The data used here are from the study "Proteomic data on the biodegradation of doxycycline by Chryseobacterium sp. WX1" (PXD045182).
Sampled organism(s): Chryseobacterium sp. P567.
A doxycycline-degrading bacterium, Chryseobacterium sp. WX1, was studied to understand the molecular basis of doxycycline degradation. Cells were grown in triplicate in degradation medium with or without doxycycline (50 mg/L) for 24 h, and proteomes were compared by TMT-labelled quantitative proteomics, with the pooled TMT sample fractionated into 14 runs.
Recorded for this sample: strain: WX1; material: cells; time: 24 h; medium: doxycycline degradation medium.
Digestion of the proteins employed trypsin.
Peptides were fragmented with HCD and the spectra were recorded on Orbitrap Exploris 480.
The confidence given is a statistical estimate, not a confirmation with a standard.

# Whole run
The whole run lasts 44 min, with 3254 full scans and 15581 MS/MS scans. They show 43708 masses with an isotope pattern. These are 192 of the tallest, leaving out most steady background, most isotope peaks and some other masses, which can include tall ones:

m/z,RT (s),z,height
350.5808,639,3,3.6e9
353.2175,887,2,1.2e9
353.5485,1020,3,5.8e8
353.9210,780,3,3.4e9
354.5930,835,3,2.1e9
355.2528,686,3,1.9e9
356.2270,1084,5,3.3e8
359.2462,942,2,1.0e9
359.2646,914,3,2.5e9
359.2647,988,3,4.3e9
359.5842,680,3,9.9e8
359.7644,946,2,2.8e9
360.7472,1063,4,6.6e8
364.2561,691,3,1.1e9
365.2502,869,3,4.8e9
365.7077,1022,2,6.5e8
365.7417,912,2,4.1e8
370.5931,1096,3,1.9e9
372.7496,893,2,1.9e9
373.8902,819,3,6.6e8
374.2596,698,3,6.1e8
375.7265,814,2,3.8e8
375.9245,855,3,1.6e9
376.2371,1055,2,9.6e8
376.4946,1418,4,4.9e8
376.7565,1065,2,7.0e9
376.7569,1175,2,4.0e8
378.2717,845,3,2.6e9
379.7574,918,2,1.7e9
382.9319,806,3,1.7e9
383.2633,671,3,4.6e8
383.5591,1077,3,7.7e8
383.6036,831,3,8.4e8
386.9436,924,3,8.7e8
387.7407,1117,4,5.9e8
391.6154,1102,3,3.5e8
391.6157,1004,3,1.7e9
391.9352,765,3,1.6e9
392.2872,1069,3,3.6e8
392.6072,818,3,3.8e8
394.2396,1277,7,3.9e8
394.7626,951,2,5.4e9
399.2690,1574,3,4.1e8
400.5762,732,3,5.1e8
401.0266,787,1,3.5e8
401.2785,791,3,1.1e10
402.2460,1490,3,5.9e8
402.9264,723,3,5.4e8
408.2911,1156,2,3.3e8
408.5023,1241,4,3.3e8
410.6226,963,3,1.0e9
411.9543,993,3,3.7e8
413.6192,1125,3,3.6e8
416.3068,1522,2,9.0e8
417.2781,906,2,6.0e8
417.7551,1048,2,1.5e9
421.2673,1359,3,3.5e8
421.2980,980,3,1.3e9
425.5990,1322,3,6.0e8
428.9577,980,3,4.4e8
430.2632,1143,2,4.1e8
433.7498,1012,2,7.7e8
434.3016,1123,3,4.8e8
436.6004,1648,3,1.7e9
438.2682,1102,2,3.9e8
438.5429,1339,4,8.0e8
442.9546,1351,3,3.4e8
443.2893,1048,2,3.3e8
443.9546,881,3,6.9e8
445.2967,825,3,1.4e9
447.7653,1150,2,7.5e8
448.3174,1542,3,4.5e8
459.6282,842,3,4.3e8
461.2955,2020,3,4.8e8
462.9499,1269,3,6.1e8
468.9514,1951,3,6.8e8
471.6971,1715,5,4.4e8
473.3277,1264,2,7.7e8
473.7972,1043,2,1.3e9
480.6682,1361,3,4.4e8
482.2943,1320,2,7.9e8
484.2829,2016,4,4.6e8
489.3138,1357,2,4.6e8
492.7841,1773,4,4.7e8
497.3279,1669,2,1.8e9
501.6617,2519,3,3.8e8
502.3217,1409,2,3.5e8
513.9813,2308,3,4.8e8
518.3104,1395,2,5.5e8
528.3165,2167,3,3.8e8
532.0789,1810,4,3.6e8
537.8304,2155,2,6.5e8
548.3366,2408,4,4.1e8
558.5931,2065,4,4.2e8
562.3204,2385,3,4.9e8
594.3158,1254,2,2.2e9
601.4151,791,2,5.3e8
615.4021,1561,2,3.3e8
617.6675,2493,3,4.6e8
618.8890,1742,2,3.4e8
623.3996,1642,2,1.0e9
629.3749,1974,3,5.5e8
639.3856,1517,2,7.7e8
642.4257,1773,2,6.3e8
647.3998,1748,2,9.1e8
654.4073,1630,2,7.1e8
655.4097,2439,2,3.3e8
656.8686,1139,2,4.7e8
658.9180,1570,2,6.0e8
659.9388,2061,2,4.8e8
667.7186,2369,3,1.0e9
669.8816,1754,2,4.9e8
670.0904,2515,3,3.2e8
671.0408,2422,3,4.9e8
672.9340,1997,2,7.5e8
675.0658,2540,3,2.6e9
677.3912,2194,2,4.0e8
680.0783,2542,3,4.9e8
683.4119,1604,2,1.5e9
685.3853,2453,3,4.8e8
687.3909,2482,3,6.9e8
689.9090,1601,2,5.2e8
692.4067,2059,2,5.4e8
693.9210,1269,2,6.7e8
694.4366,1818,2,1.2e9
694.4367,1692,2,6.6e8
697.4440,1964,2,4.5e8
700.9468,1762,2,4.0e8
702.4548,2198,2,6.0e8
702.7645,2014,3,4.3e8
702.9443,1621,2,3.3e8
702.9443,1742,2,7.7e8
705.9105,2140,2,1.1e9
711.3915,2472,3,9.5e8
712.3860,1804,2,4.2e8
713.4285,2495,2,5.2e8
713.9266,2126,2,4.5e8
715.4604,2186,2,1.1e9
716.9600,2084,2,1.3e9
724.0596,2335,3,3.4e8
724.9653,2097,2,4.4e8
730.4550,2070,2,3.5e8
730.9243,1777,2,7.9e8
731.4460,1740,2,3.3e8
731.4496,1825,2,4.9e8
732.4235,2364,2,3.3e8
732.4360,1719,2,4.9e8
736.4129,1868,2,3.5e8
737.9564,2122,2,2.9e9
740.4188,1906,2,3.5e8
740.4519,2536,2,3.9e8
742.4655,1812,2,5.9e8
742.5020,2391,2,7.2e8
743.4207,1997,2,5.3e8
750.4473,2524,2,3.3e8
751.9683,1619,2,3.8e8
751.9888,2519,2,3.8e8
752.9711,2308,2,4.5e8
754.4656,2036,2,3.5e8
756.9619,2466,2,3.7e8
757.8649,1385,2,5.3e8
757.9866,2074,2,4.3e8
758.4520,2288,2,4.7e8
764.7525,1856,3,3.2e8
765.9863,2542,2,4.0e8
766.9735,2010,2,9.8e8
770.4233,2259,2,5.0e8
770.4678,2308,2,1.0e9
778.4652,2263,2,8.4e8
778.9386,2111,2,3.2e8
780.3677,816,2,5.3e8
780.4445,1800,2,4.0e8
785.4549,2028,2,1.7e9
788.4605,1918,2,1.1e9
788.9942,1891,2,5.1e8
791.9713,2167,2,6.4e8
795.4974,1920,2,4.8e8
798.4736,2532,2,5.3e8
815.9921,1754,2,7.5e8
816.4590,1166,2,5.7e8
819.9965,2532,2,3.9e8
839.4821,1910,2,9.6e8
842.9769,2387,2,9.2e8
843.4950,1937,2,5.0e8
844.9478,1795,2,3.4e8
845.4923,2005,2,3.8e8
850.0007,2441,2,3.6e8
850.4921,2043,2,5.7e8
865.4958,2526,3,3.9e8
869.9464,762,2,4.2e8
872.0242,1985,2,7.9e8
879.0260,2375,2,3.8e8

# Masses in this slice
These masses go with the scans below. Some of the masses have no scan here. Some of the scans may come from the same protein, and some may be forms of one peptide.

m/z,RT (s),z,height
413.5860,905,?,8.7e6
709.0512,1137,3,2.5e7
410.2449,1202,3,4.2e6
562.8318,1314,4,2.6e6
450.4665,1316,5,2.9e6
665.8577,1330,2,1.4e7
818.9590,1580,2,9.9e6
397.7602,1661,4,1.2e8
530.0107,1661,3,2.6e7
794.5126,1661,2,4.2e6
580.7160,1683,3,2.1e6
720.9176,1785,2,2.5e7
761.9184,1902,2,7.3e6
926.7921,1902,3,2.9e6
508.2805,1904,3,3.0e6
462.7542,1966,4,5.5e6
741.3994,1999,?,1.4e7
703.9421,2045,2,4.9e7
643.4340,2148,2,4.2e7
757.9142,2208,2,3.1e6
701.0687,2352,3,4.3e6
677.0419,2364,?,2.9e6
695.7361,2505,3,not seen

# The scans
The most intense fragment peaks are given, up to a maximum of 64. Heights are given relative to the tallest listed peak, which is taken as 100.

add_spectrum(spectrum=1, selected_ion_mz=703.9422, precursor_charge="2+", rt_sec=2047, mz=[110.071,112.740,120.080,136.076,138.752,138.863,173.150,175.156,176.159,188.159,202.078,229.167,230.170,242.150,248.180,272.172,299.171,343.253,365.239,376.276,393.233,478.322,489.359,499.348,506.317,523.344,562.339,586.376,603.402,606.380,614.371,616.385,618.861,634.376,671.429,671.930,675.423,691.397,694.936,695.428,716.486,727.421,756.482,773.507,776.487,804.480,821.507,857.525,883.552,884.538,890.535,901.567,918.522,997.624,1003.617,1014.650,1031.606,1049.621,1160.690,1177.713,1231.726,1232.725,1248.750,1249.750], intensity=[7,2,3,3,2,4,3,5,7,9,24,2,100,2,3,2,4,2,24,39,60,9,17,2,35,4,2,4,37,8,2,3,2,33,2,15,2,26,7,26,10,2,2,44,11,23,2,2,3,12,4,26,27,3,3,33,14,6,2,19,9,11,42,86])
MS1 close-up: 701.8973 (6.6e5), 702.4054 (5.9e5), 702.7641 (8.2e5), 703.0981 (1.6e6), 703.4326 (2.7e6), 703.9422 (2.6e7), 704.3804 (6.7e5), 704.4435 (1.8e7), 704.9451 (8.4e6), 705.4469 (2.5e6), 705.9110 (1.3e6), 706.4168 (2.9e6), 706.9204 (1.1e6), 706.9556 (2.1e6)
Putative peptide: [+229.1629]-YLQGINLK[+229.1629]
Match confidence: low
Also possible: [+229.1629]-YLQGINIK[+229.1629] [low]
Source protein: Dialkylresorcinol condensing enzyme DarA (EG352_13295, A0AAD0YX12, Chryseobacterium indologenes)
Explained peaks for the first candidate:
intact tag	230.170
b1+	393.233
y5+	773.507
y1+	376.276
y3+	603.402
b2+	506.317
b3+	634.376
y7+	1014.650
b6+	918.522
precursor-NH3++	695.428
b4+	691.397
y6+	901.567
a1+	365.239
b5+	804.480
y2+	489.359
b7+	1031.606
y6-NH3+	884.538
a5+	776.487
y4+	716.486
a2+	478.322
a3+	606.380
precursor-H2O++	694.936
int(LQG)	299.171
a6+	890.535
y3-NH3+	586.376
a7+	1003.617
y7-NH3+	997.624
immonium Y	136.076
int(LQ)	242.150
y5-NH3+	756.482

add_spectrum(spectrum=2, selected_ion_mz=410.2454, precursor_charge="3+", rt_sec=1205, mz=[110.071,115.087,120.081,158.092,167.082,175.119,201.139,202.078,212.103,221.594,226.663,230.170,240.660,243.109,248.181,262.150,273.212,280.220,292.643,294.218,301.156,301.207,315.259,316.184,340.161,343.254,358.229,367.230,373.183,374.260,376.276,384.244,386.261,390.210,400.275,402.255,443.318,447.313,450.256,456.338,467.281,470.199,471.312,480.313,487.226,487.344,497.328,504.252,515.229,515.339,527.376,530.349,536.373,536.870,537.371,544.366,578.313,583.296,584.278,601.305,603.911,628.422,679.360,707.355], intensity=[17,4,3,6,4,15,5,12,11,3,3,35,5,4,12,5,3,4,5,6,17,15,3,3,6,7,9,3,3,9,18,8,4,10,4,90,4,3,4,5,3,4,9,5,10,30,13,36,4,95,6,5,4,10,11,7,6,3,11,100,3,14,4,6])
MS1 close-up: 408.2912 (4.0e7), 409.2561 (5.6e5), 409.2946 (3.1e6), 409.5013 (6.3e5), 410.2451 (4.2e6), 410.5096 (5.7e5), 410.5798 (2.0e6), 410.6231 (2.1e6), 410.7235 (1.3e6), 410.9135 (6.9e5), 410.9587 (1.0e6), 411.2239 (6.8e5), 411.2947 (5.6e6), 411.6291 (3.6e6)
Putative peptide: [+229.1629]-ATILPNQSR
Match confidence: very high
Source protein: Insulinase family protein (EU348_15440, A0A411DQ42, Chryseobacterium indologenes)
Explained peaks:
y5+	601.305
b3+	515.339
b2+	402.255
y4+	504.252
intact tag	230.170
a3+	487.344
y5++	301.156
b1+	301.207
y1+	175.119
b4+	628.422
b3-H2O+	497.328
y5-NH3+	584.278
int(PN)	212.103
y4-NH3+	487.226
y3+	390.210
a2+	374.260
b2-H2O+	384.244
y1-NH3+	158.092
int(PNQ)	340.161
y5-NH3++	292.643
y2+	262.150
int(NQ)	243.109
y3-NH3+	373.183
a1+	273.212
y5-H2O+	583.296

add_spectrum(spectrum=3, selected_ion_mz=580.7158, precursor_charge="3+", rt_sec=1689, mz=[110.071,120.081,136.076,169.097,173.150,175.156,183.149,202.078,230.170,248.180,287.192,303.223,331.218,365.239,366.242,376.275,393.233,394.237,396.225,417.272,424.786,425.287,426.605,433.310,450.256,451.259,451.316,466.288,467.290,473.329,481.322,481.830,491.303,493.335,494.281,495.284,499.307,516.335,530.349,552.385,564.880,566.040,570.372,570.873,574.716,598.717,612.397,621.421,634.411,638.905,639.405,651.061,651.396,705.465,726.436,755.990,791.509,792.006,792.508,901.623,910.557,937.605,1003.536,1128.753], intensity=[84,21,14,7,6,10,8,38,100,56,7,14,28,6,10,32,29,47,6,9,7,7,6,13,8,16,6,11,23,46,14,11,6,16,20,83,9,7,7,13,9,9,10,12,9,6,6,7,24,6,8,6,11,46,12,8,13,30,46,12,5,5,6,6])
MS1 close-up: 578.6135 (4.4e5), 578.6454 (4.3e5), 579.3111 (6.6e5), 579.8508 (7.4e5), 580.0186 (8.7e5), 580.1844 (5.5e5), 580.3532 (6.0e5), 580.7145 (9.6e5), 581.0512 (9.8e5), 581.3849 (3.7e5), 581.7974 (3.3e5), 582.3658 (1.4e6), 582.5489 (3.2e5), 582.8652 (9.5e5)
Putative peptide: [+229.1629]-TPAINIAK[+229.1629]PK[+229.1629]
Match confidence: very high
Source protein: Insulinase family protein (EU348_15440, A0A411DQ42, Chryseobacterium indologenes)
Explained peaks:
intact tag	230.170
y2+	473.329
y9++	705.465
y1+	376.275
b1+	331.218
b8++	634.411
a1+	303.223
b5+	726.436
y4+	901.623
b3+	499.307
precursor-H2O+++	574.716
y6++	564.880
y7++	621.421
y4++	451.316
int(PAIN)	396.225
b4+	612.397
y6+	1128.753
b7+	910.557

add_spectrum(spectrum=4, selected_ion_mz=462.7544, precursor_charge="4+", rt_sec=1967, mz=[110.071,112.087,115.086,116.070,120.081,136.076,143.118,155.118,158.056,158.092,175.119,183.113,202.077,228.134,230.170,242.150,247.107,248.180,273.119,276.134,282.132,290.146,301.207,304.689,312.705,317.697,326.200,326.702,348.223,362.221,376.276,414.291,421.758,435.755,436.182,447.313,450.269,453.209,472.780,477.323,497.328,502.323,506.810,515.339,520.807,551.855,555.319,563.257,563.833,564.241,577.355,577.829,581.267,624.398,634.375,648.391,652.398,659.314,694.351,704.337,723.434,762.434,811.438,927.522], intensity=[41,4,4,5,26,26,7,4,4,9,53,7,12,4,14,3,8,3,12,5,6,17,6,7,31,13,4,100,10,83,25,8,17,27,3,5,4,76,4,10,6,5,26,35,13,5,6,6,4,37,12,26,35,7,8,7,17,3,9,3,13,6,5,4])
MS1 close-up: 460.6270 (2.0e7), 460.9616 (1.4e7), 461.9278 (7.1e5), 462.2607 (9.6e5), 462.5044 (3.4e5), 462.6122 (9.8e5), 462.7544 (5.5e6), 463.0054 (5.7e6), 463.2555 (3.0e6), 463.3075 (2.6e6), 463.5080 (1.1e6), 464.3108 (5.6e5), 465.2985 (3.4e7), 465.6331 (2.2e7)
Putative peptide: [+229.1629]-AITHAFGINLQYDR
Match confidence: low
Also possible: [+229.1629]-AITHAFGLNLQYDR [very low]
Source protein: OmpA family protein (EU348_05925, A0A411DK60, Chryseobacterium indologenes)
Explained peaks for the first candidate:
b4++	326.702
b5++	362.221
y3+	453.209
y1+	175.119
immonium H	110.071
y4-NH3+	564.241
y4+	581.267
b3+	515.339
b6++	435.755
b9++	577.829
immonium F	120.081
immonium Y	136.076
b4+	652.398
y2+	290.146
intact tag	230.170
b5+	723.434
b8++	520.807
b4-H2O++	317.697
y2-NH3+	273.119
y5+	694.351
y1-NH3+	158.092
b10++	634.375
b2+	414.291
a4+	624.398
b3-H2O+	497.328
b1+	301.207
y4-H2O++	282.132
y4-H2O+	563.257
int(AFG)	276.134
immonium R-NH3	112.087
int(IN)	228.134
b7+	927.522
y3-NH3+	436.182
int(LQ)	242.150

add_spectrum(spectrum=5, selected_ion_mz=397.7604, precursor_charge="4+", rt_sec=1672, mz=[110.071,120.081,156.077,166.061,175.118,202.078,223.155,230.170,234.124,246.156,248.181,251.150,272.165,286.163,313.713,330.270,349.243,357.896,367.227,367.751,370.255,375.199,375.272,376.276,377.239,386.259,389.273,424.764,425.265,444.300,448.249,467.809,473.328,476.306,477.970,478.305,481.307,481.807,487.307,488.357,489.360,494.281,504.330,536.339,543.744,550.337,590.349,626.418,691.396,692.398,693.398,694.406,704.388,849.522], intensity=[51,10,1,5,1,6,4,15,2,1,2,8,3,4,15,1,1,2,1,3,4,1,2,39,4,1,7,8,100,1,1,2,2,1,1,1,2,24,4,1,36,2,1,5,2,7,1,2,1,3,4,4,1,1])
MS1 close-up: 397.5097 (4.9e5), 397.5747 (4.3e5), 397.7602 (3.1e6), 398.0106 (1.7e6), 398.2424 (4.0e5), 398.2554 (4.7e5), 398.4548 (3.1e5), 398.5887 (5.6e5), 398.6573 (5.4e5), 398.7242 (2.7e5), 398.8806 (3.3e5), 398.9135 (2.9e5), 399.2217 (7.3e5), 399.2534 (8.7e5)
Putative peptide: [+229.1629]-FK[+229.1629]DIHLK[+229.1629]
Match confidence: very high
Source protein: Xaa-Pro aminopeptidase (EU348_07815, A0A411DL34, Chryseobacterium indologenes)
Explained peaks:
b3++	425.265
immonium H	110.071
y1+	376.276
y2+	489.360
b4++	481.807
y3++	313.713
intact tag	230.170
immonium F	120.081
int(IH)	251.150
b5++	550.337
y4++	370.255
int(IH-CO)	223.155
b1+	377.239
b2++	367.751
y3+	626.418
b3+	849.522
a1+	349.243
b5+++	367.227

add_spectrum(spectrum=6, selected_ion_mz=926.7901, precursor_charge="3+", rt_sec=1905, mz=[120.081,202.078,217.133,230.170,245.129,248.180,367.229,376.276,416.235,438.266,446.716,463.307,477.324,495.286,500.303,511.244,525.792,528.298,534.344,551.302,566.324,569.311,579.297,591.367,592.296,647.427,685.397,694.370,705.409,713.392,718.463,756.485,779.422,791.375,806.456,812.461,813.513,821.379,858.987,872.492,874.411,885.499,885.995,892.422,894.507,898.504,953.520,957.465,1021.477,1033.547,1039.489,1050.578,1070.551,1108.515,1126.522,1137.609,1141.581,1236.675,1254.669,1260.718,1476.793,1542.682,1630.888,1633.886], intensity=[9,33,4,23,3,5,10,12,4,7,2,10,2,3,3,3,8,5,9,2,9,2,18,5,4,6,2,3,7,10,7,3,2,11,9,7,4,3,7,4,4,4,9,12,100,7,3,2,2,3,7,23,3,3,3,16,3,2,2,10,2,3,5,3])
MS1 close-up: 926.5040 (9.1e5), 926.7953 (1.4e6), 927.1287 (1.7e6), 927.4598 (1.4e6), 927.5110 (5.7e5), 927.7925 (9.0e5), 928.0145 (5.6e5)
Putative peptide: [+229.1629]-GEYPN[+0.9840]TFSSGSANVSPFTNQSK[+229.1629]
Match confidence: high
Source protein: OmpA family protein (EU348_05925, A0A411DK60, Chryseobacterium indologenes)
Explained peaks:
intact tag	230.170
y7+	1050.578
b3+	579.297
y8+	1137.609
y1+	376.276
b6+	892.422
b5+	791.375
y2+	463.307
y5+	806.456
immonium F	120.081
y7++	525.792
y4+	705.409
b7+	1039.489
y3+	591.367
b2+	416.235
b6-H2O+	874.411
y6+	953.520
b8+	1126.522
y7-NH3+	1033.547
b13+	1542.682
b8-H2O+	1108.515
y9+	1236.675
y8++	569.311
a3+	551.302
b7-H2O+	1021.477

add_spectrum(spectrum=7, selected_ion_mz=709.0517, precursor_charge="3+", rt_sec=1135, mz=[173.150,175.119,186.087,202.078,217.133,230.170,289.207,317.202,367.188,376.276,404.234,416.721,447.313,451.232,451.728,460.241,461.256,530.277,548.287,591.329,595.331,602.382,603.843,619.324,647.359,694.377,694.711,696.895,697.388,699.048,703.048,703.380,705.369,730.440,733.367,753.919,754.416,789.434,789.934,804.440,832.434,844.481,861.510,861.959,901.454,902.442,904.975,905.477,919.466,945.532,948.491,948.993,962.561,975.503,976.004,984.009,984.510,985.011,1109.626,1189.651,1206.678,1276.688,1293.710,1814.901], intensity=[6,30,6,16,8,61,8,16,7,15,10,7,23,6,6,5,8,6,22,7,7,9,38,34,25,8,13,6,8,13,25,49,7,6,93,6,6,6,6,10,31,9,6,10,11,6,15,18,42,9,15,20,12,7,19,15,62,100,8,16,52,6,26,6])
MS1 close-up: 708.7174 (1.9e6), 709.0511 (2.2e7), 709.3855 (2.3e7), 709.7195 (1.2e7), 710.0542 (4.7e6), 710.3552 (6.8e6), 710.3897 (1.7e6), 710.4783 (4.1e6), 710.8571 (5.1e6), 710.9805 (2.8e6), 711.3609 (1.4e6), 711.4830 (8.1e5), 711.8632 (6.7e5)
Putative peptide: [+229.1629]-SSGSANVSPFTNQSK[+229.1629]R
Match confidence: very high
Source protein: OmpA family protein (EU348_05925, A0A411DK60, Chryseobacterium indologenes)
Explained peaks:
b6+	733.367
intact tag	230.170
y8+	1206.678
precursor-NH3+++	703.380
b8+	919.466
y8++	603.843
b5+	619.324
b7+	832.434
y1+	175.119
y9+	1293.710
precursor-H2O+++	703.048
y9++	647.359
b4+	548.287
y15++ M+1	905.477
b1+	317.202
y8-NH3+	1189.651
y15++	904.975
y6+	962.561
b8-H2O+	901.454
b2+	404.234
a7+	804.440
y5-NH3+	844.481
y6-NH3+	945.532
y3-NH3+	602.382
y7+	1109.626
a1+	289.207
b3+	461.256
y8-NH3++	595.331
a6+	705.369
a5+	591.329
y9-NH3+	1276.688
y10++	696.895
y4-NH3+	730.440
b4-H2O+	530.277
y12++ M+1	789.934
y11++ M+1	754.416
y5+	861.510
int(AN)	186.087
y11++	753.919
y12++	789.434
b8-NH3+	902.442

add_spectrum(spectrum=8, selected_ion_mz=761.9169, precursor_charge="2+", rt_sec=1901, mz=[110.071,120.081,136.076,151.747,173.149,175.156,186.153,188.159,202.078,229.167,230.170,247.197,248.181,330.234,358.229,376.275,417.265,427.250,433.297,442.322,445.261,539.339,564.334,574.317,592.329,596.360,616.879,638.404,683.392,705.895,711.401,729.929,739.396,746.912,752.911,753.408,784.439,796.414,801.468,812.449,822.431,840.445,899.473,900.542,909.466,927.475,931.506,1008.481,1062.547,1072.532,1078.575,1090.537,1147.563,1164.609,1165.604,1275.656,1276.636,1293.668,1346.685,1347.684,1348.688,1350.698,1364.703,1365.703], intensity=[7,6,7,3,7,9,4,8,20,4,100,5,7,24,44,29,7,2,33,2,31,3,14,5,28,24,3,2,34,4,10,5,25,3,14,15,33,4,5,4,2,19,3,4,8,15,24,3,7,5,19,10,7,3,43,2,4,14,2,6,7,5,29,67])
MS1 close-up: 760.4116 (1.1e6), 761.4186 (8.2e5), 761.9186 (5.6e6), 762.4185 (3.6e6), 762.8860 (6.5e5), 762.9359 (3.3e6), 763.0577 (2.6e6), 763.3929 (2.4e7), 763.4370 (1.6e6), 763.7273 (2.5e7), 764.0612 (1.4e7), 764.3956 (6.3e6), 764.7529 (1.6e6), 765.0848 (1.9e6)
Putative peptide: [+229.1629]-QSFFTSYGK[+229.1629]
Match confidence: very high
Source protein: 3-deoxy-D-manno-octulosonic acid transferase (EU348_01885, A0A411DHY1, Chryseobacterium indologenes)
Explained peaks:
intact tag	230.170
b1+	358.229
y8+	1165.604
y4+	683.392
y2+	433.297
y5+	784.439
b2+	445.261
y1+	376.275
b3+	592.329
b4+	739.396
y6+	931.506
a1+	330.234
y3+	596.360
y7+	1078.575
b5+	840.445
precursor-NH3++	753.408
b6+	927.475
precursor-H2O++	752.911
a3+	564.334
a4+	711.401
b7+	1090.537
b6-H2O+	909.466
b8+	1147.563
immonium Y	136.076
a2+	417.265
a7+	1062.547
immonium F	120.081
b7-H2O+	1072.532
b3-H2O+	574.317
a5+	812.449
b2-H2O+	427.250
b5-H2O+	822.431

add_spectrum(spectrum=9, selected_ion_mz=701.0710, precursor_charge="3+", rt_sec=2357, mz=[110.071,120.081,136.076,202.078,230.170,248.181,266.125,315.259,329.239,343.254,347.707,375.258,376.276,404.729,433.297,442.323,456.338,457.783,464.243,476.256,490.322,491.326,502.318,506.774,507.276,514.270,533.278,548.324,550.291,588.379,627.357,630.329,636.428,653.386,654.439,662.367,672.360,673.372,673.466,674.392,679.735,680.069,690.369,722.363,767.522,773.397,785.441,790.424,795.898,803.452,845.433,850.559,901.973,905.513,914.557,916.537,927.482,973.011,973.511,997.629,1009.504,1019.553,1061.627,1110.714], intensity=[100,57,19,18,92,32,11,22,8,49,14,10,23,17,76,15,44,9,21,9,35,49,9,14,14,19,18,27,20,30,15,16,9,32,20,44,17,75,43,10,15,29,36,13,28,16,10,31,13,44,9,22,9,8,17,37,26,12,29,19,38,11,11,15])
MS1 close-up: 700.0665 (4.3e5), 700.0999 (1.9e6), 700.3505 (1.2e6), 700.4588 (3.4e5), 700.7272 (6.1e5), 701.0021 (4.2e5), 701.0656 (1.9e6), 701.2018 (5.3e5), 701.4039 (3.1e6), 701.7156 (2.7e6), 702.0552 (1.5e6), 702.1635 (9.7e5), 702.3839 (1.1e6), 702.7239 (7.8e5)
Putative peptide: [+229.1629]-IIPTLM[+15.9949]FIHENNGK[+229.1629]
Match confidence: high
Source protein: a variant or close relative of VOC family protein (EU348_09785, A0A411DMD6, Chryseobacterium indologenes)
Explained peaks:
immonium H	110.071
intact tag	230.170
y2+	433.297
immonium F	120.081
b1+	343.254
b2+	456.338
y5+	790.424
precursor-CH4SO+++ M+1	680.069
b5+	767.522
y6+	927.482
y1+	376.276
a1+	315.259
b6-CH4SO+	850.559
y6++	464.243
b4+	654.439
b7-CH4SO+	997.629
b6+	914.557
y5-NH3+	773.397
b8-CH4SO+	1110.714
precursor-CH4SO+++	679.735
b7+	1061.627
b4-H2O+	636.428

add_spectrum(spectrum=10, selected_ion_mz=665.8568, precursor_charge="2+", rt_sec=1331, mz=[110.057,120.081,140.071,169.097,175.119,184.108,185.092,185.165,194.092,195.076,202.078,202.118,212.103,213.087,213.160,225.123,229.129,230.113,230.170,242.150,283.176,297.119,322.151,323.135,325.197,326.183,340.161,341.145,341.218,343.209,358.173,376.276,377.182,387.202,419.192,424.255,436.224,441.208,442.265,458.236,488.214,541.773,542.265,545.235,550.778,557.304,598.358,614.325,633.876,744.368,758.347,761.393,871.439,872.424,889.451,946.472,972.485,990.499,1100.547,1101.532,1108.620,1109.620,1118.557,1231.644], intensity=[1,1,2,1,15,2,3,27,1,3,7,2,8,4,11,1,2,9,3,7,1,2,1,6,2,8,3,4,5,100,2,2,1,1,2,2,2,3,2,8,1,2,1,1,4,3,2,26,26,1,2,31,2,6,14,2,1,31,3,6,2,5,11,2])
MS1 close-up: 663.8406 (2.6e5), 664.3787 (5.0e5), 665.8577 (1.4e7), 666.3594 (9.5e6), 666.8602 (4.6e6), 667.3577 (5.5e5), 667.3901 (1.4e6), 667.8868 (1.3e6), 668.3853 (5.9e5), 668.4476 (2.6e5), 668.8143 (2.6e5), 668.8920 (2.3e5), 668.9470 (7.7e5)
Putative peptide: VLQTQFGVDPAR
Match confidence: very high
Source protein: OmpA-like domain-containing protein (EU348_01860, A0A411DI26, Chryseobacterium indologenes)
Explained peaks:
y3+	343.209
y7+	761.393
y9+	990.499
a2+	185.165
y6+	614.325
y1+	175.119
y8+	889.451
y10+	1118.557
b2+	213.160
int(QT)	230.113
y3-NH3+	326.183
int(QT-H2O)	212.103
y4+	458.236
int(LQ)	242.150
y10-NH3+	1101.532
y8-NH3+	872.424
b3+	341.218
y10-H2O++	550.778
int(DP)	213.087
y10-H2O+	1100.547
int(DP-CO)	185.092
int(QTQ-H2O)	340.161
y5+	557.304
y4-NH3+	441.208
int(QT-CO)	202.118
int(QTQ)	358.173
b4+	442.265
y8-H2O+	871.439
y3-H2O+	325.197
int(FGVD)	419.192
y11+	1231.644
y8-H2O++	436.224
y2-NH3+	229.129
b4-H2O+	424.255
int(TQF)	377.182
int(PA)	169.097
y9-H2O+	972.485
y7-NH3+	744.368
immonium F	120.081

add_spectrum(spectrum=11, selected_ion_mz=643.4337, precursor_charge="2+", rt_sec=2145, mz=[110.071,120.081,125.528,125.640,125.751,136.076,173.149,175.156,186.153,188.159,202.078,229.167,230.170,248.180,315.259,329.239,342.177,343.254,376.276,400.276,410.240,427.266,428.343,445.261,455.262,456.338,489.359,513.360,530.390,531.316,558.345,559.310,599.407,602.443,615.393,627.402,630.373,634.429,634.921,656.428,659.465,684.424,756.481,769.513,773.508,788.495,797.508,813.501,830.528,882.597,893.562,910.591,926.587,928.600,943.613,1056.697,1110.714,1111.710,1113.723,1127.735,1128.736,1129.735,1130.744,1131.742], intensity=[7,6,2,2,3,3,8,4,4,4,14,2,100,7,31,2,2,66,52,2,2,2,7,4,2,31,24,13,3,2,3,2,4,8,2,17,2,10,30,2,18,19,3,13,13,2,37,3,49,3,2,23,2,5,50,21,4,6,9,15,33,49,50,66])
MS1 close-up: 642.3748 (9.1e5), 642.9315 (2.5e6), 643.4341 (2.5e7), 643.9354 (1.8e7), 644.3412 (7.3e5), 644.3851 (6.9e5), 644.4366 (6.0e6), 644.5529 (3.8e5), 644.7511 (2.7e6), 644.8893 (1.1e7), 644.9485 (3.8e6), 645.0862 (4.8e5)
Putative peptide: [+229.1629]-LLGNGLIK[+229.1629]
Match confidence: very high
Source protein: Xaa-Pro aminopeptidase (EU348_07815, A0A411DL34, Chryseobacterium indologenes)
Explained peaks:
intact tag	230.170
b1+	343.254
y1+	376.276
y7+	943.613
y6+	830.528
b6+	797.508
b2+	456.338
a1+	315.259
precursor-NH3++	634.921
y2+	489.359
b7+	910.591
b5+	684.424
y4+	659.465
b4+	627.402
a6+	769.513
y5+	773.508
b3+	513.360
precursor-H2O++	634.429
y3+	602.443
a2+	428.343
a4+	599.407
a7+	882.597
y5-NH3+	756.481
y6-NH3+	813.501
int(LGNG)	342.177
b7-NH3+	893.562
a5+	656.428
y7-NH3+	926.587

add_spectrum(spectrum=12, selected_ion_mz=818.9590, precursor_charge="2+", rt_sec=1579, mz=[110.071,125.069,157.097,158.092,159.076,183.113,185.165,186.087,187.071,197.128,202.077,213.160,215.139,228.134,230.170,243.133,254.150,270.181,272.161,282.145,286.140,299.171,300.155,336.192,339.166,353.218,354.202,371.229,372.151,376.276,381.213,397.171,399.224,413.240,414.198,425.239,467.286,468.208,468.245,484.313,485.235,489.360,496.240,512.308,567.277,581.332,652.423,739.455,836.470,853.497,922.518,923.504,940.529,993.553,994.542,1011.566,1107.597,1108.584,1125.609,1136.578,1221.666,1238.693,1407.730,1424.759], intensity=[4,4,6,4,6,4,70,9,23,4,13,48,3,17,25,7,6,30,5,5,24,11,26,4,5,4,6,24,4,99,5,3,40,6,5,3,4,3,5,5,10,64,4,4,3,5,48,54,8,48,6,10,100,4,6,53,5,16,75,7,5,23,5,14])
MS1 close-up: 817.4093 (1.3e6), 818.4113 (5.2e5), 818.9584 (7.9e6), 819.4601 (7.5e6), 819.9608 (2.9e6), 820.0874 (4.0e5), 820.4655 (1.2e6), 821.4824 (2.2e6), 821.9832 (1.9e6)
Putative peptide: LVGEINASNSYIK[+229.1629]
Match confidence: very high
Source protein: OmpA-like domain-containing protein (EU348_01860, A0A411DI26, Chryseobacterium indologenes)
Explained peaks:
y6+	940.529
y1+	376.276
y8+	1125.609
a2+	185.165
y2+	489.360
y4+	739.455
y7+	1011.566
b2+	213.160
y3+	652.423
y5+	853.497
b4+	399.224
b3+	270.181
int(GEI)	300.155
intact tag	230.170
int(VGE)	286.140
a4+	371.229
int(GE)	187.071
y9+	1238.693
int(IN)	228.134
y8-NH3+	1108.584
y11+	1424.759
int(INA)	299.171
y6-NH3+	923.504
int(NA)	186.087
y5-NH3+	836.470
int(EI)	243.133
y7-NH3+	994.542
y6-H2O+	922.518
int(AS)	159.076
int(VG)	157.097
a5+	484.313
b4-H2O+	381.213
y11-NH3+	1407.730
int(GEIN)	414.198
y9-NH3+	1221.666
y8-H2O+	1107.597
int(GEI-H2O)	282.145
y7-H2O+	993.553
int(NA-CO)	158.092
b5+	512.308
int(EI-CO)	215.139

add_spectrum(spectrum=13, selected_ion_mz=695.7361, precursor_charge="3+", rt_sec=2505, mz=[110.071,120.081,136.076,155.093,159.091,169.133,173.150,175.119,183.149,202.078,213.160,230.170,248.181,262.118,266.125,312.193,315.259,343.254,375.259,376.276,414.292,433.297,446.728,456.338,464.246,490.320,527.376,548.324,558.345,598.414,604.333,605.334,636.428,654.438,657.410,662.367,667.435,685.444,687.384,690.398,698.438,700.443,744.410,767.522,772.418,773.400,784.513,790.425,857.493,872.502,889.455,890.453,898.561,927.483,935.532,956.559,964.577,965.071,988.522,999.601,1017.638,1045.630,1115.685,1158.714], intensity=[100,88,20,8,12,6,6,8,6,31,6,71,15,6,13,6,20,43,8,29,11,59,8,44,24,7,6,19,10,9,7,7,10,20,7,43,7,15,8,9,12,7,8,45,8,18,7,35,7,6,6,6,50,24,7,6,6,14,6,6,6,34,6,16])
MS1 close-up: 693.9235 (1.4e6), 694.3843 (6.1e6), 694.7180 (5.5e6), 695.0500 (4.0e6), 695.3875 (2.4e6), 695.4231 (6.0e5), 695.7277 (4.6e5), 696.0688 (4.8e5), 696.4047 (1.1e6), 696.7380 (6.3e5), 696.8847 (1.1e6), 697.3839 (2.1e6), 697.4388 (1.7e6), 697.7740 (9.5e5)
Compared with scan 9, this peptide measures about 16.00 Da lighter. Recurring here: that scan's b2+, b4+, b5+, y1+, y2+, y5+, y6+ and y6++. Moved by the same mass: that scan's b6+ to 898.561, b7+ to 1045.630.
Putative peptide: [+229.1629]-IIPTLMFIHENNGK[+229.1629]
Match confidence: very high
Source protein: a variant or close relative of VOC family protein (EU348_09785, A0A411DMD6, Chryseobacterium indologenes)
Explained peaks:
immonium H	110.071
immonium F	120.081
intact tag	230.170
y2+	433.297
b6+	898.561
b5+	767.522
b2+	456.338
b1+	343.254
y5+	790.425
b7+	1045.630
y1+	376.276
y6++	464.246
y6+	927.483
b4+	654.438
a1+	315.259
y5-NH3+	773.400
b8+	1158.714
b4-H2O+	636.428
y5-H2O+	772.418
int(IPT)	312.193
a7+	1017.638

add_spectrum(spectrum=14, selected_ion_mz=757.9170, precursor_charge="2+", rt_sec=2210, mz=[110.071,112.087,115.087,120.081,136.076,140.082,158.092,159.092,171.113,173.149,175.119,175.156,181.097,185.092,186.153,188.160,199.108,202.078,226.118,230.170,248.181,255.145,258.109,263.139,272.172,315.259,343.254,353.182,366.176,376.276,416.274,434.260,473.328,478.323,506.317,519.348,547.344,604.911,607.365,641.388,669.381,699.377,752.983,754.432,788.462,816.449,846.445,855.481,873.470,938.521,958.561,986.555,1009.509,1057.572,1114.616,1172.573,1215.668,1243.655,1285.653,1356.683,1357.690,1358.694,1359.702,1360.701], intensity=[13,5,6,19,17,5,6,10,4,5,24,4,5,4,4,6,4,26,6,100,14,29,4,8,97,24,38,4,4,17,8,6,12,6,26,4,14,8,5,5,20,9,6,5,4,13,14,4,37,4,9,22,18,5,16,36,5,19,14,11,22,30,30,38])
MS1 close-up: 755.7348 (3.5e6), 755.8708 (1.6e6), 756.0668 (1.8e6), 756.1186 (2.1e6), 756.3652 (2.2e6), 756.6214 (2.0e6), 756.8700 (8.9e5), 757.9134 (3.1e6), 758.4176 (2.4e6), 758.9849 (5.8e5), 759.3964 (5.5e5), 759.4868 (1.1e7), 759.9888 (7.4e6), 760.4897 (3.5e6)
Putative peptide: [+229.1629]-LYYFGIQEPR
Match confidence: very high
Source protein: Xaa-Pro aminopeptidase (EU348_07815, A0A411DL34, Chryseobacterium indologenes)
Explained peaks:
intact tag	230.170
y2+	272.172
b1+	343.254
b5+	873.470
y9+	1172.573
y2-NH3+	255.145
b2+	506.317
y1+	175.119
a1+	315.259
b6+	986.555
b3+	669.381
immonium F	120.081
b8+	1243.655
y8+	1009.509
immonium Y	136.076
b7+	1114.616
y7+	846.445
b4+	816.449
y6+	699.377
a6+	958.561
y1-NH3+	158.092
a2+	478.323
a3+	641.388
immonium R-NH3	112.087
a8+	1215.668
int(QE)	258.109
int(GI)	171.113

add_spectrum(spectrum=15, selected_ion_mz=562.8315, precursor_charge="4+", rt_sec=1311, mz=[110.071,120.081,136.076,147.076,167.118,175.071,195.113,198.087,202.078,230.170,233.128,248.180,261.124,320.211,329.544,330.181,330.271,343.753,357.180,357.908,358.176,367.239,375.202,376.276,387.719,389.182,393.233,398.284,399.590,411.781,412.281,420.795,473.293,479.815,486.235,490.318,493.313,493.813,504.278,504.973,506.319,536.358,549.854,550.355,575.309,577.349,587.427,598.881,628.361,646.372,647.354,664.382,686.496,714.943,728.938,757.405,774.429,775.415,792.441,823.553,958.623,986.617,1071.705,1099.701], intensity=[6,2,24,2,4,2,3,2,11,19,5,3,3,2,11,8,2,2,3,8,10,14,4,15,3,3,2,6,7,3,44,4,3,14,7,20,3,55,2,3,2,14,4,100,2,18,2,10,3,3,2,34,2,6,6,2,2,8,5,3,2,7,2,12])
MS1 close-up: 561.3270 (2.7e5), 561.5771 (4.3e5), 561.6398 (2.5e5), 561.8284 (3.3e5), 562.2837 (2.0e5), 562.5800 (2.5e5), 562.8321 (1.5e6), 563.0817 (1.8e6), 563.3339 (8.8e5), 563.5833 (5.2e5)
Putative peptide: [+229.1629]-K[+229.1629]VHYLPPYQSSNK[+229.1629]
Match confidence: very high
Source protein: Xaa-Pro aminopeptidase (EU348_07815, A0A411DL34, Chryseobacterium indologenes)
Explained peaks:
b5++	550.355
b4++	493.813
b3++	412.281
y4+	664.382
immonium Y	136.076
y2+	490.318
intact tag	230.170
y3+	577.349
y1+	376.276
b5+++	367.239
b5+	1099.701
b4+++	329.544
int(PPY)	358.176
b6++	598.881
y5-NH3+	775.415
int(PPYQ)	486.235
b6+++	399.590
b4+	986.617
immonium H	110.071
b8++	728.938
y5+	792.441
int(PY-CO)	233.128
int(PP-CO)	167.118
y2-NH3+	473.293
y5-H2O++	387.719
b3+	823.553
int(PYQ)	389.182
int(PP)	195.113
y4-H2O+	646.372
int(PY)	261.124
y8++	575.309
b1+	587.427
y4-NH3+	647.354
b2+	686.496
a5+	1071.705
int(SS-CO)	147.076
y5-H2O+	774.429
a4+	958.623
b2++	343.753
int(SS)	175.071

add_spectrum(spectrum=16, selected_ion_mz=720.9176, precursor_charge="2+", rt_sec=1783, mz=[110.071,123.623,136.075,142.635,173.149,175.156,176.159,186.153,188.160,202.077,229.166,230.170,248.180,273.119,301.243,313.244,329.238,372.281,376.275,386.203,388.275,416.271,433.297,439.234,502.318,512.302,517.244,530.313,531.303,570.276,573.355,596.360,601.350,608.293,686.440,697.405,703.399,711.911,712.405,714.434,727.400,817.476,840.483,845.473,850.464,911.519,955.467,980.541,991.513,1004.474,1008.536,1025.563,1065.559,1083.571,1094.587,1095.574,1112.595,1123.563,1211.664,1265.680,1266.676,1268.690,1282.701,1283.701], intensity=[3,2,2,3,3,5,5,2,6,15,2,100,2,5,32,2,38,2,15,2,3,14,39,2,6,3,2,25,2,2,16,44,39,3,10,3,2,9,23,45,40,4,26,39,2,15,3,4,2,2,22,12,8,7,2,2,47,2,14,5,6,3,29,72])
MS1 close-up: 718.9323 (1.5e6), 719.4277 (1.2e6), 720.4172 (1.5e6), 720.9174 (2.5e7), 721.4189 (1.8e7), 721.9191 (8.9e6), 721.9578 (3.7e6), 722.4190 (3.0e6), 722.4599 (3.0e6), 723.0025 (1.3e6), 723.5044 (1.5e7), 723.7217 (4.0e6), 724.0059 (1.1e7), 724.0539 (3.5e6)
Putative peptide: [+229.1629]-VSNALMYGK[+229.1629]
Match confidence: very high
Source protein: Insulinase family protein (EU348_15440, A0A411DQ42, Chryseobacterium indologenes)
Explained peaks:
intact tag	230.170
y8+	1112.595
b5+	714.434
y3+	596.360
y4+	727.400
y2+	433.297
b4+	601.350
b6+	845.473
b1+	329.238
a1+	301.243
y5+	840.483
b3+	530.313
precursor-NH3++	712.405
b7+	1008.536
a4+	573.355
y6+	911.519
y1+	376.275
b2+	416.271
y7+	1025.563
a5+	686.440
precursor-H2O++	711.911
b8+	1065.559
a3+	502.318
int(SNA)	273.119
a6+	817.476
a7+	980.541
a2+	388.275
b5-NH3+	697.405
b3-H2O+	512.302
b7-NH3+	991.513
immonium Y	136.075
int(SNAL)	386.203
y8-NH3+	1095.574
y8-H2O+	1094.587

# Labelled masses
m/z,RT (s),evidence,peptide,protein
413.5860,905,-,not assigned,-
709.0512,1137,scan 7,[+229.1629]-SSGSANVSPFTNQSK[+229.1629]R,OmpA family protein (A0A411DK60)
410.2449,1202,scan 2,[+229.1629]-ATILPNQSR,Insulinase family protein (A0A411DQ42)
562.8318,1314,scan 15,[+229.1629]-K[+229.1629]VHYLPPYQSSNK[+229.1629],Xaa-Pro aminopeptidase (A0A411DL34)
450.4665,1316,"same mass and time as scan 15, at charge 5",[+229.1629]-K[+229.1629]VHYLPPYQSSNK[+229.1629],Xaa-Pro aminopeptidase (A0A411DL34)
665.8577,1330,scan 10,VLQTQFGVDPAR,OmpA-like domain-containing protein (A0A411DI26)
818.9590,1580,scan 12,LVGEINASNSYIK[+229.1629],OmpA-like domain-containing protein (A0A411DI26)
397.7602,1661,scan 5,[+229.1629]-FK[+229.1629]DIHLK[+229.1629],Xaa-Pro aminopeptidase (A0A411DL34)
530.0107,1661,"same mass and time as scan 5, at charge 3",[+229.1629]-FK[+229.1629]DIHLK[+229.1629],Xaa-Pro aminopeptidase (A0A411DL34)
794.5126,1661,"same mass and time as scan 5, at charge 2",[+229.1629]-FK[+229.1629]DIHLK[+229.1629],Xaa-Pro aminopeptidase (A0A411DL34)
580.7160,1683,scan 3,[+229.1629]-TPAINIAK[+229.1629]PK[+229.1629],Insulinase family protein (A0A411DQ42)
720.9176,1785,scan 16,[+229.1629]-VSNALMYGK[+229.1629],Insulinase family protein (A0A411DQ42)
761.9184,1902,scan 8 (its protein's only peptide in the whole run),[+229.1629]-QSFFTSYGK[+229.1629],3-deoxy-D-manno-octulosonic acid transferase (A0A411DHY1) (rests on one peptide)
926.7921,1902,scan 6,[+229.1629]-GEYPN[+0.9840]TFSSGSANVSPFTNQSK[+229.1629],OmpA family protein (A0A411DK60)
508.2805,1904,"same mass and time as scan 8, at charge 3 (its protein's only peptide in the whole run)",[+229.1629]-QSFFTSYGK[+229.1629],3-deoxy-D-manno-octulosonic acid transferase (A0A411DHY1) (rests on one peptide)
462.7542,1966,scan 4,[+229.1629]-AITHAFGINLQYDR (I or L uncertain),OmpA family protein (A0A411DK60)
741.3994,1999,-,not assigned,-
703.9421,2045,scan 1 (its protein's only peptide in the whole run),[+229.1629]-YLQGINLK[+229.1629] (I or L uncertain),Dialkylresorcinol condensing enzyme DarA (A0AAD0YX12) (rests on one peptide)
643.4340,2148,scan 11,[+229.1629]-LLGNGLIK[+229.1629],Xaa-Pro aminopeptidase (A0A411DL34)
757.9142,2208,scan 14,[+229.1629]-LYYFGIQEPR,Xaa-Pro aminopeptidase (A0A411DL34)
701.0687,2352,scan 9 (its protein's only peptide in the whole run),[+229.1629]-IIPTLM[+15.9949]FIHENNGK[+229.1629],a variant or close relative of VOC family protein (A0A411DMD6) (rests on one peptide)
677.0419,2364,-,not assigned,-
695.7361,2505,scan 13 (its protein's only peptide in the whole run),[+229.1629]-IIPTLMFIHENNGK[+229.1629],a variant or close relative of VOC family protein (A0A411DMD6) (rests on one peptide)

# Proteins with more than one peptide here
- Scans 2, 3 and 16: 3 peptides of Insulinase family protein (EU348_15440, A0A411DQ42, Chryseobacterium indologenes). These scans cover residues 34-43, 176-184 and 428-436 of its 681 residues.
- Scans 4, 6 and 7: 3 peptides of OmpA family protein (EU348_05925, A0A411DK60, Chryseobacterium indologenes). These scans cover residues 29-51 and 94-107 of its 479 residues.
- Scans 5, 11, 14 and 15: 4 peptides of Xaa-Pro aminopeptidase (EU348_07815, A0A411DL34, Chryseobacterium indologenes). These scans cover residues 49-58, 122-134, 297-303 and 443-450 of its 464 residues.
- Scans 10 and 12: 2 peptides of OmpA-like domain-containing protein (EU348_01860, A0A411DI26, Chryseobacterium indologenes). These scans cover residues 91-103 and 218-229 of its 277 residues.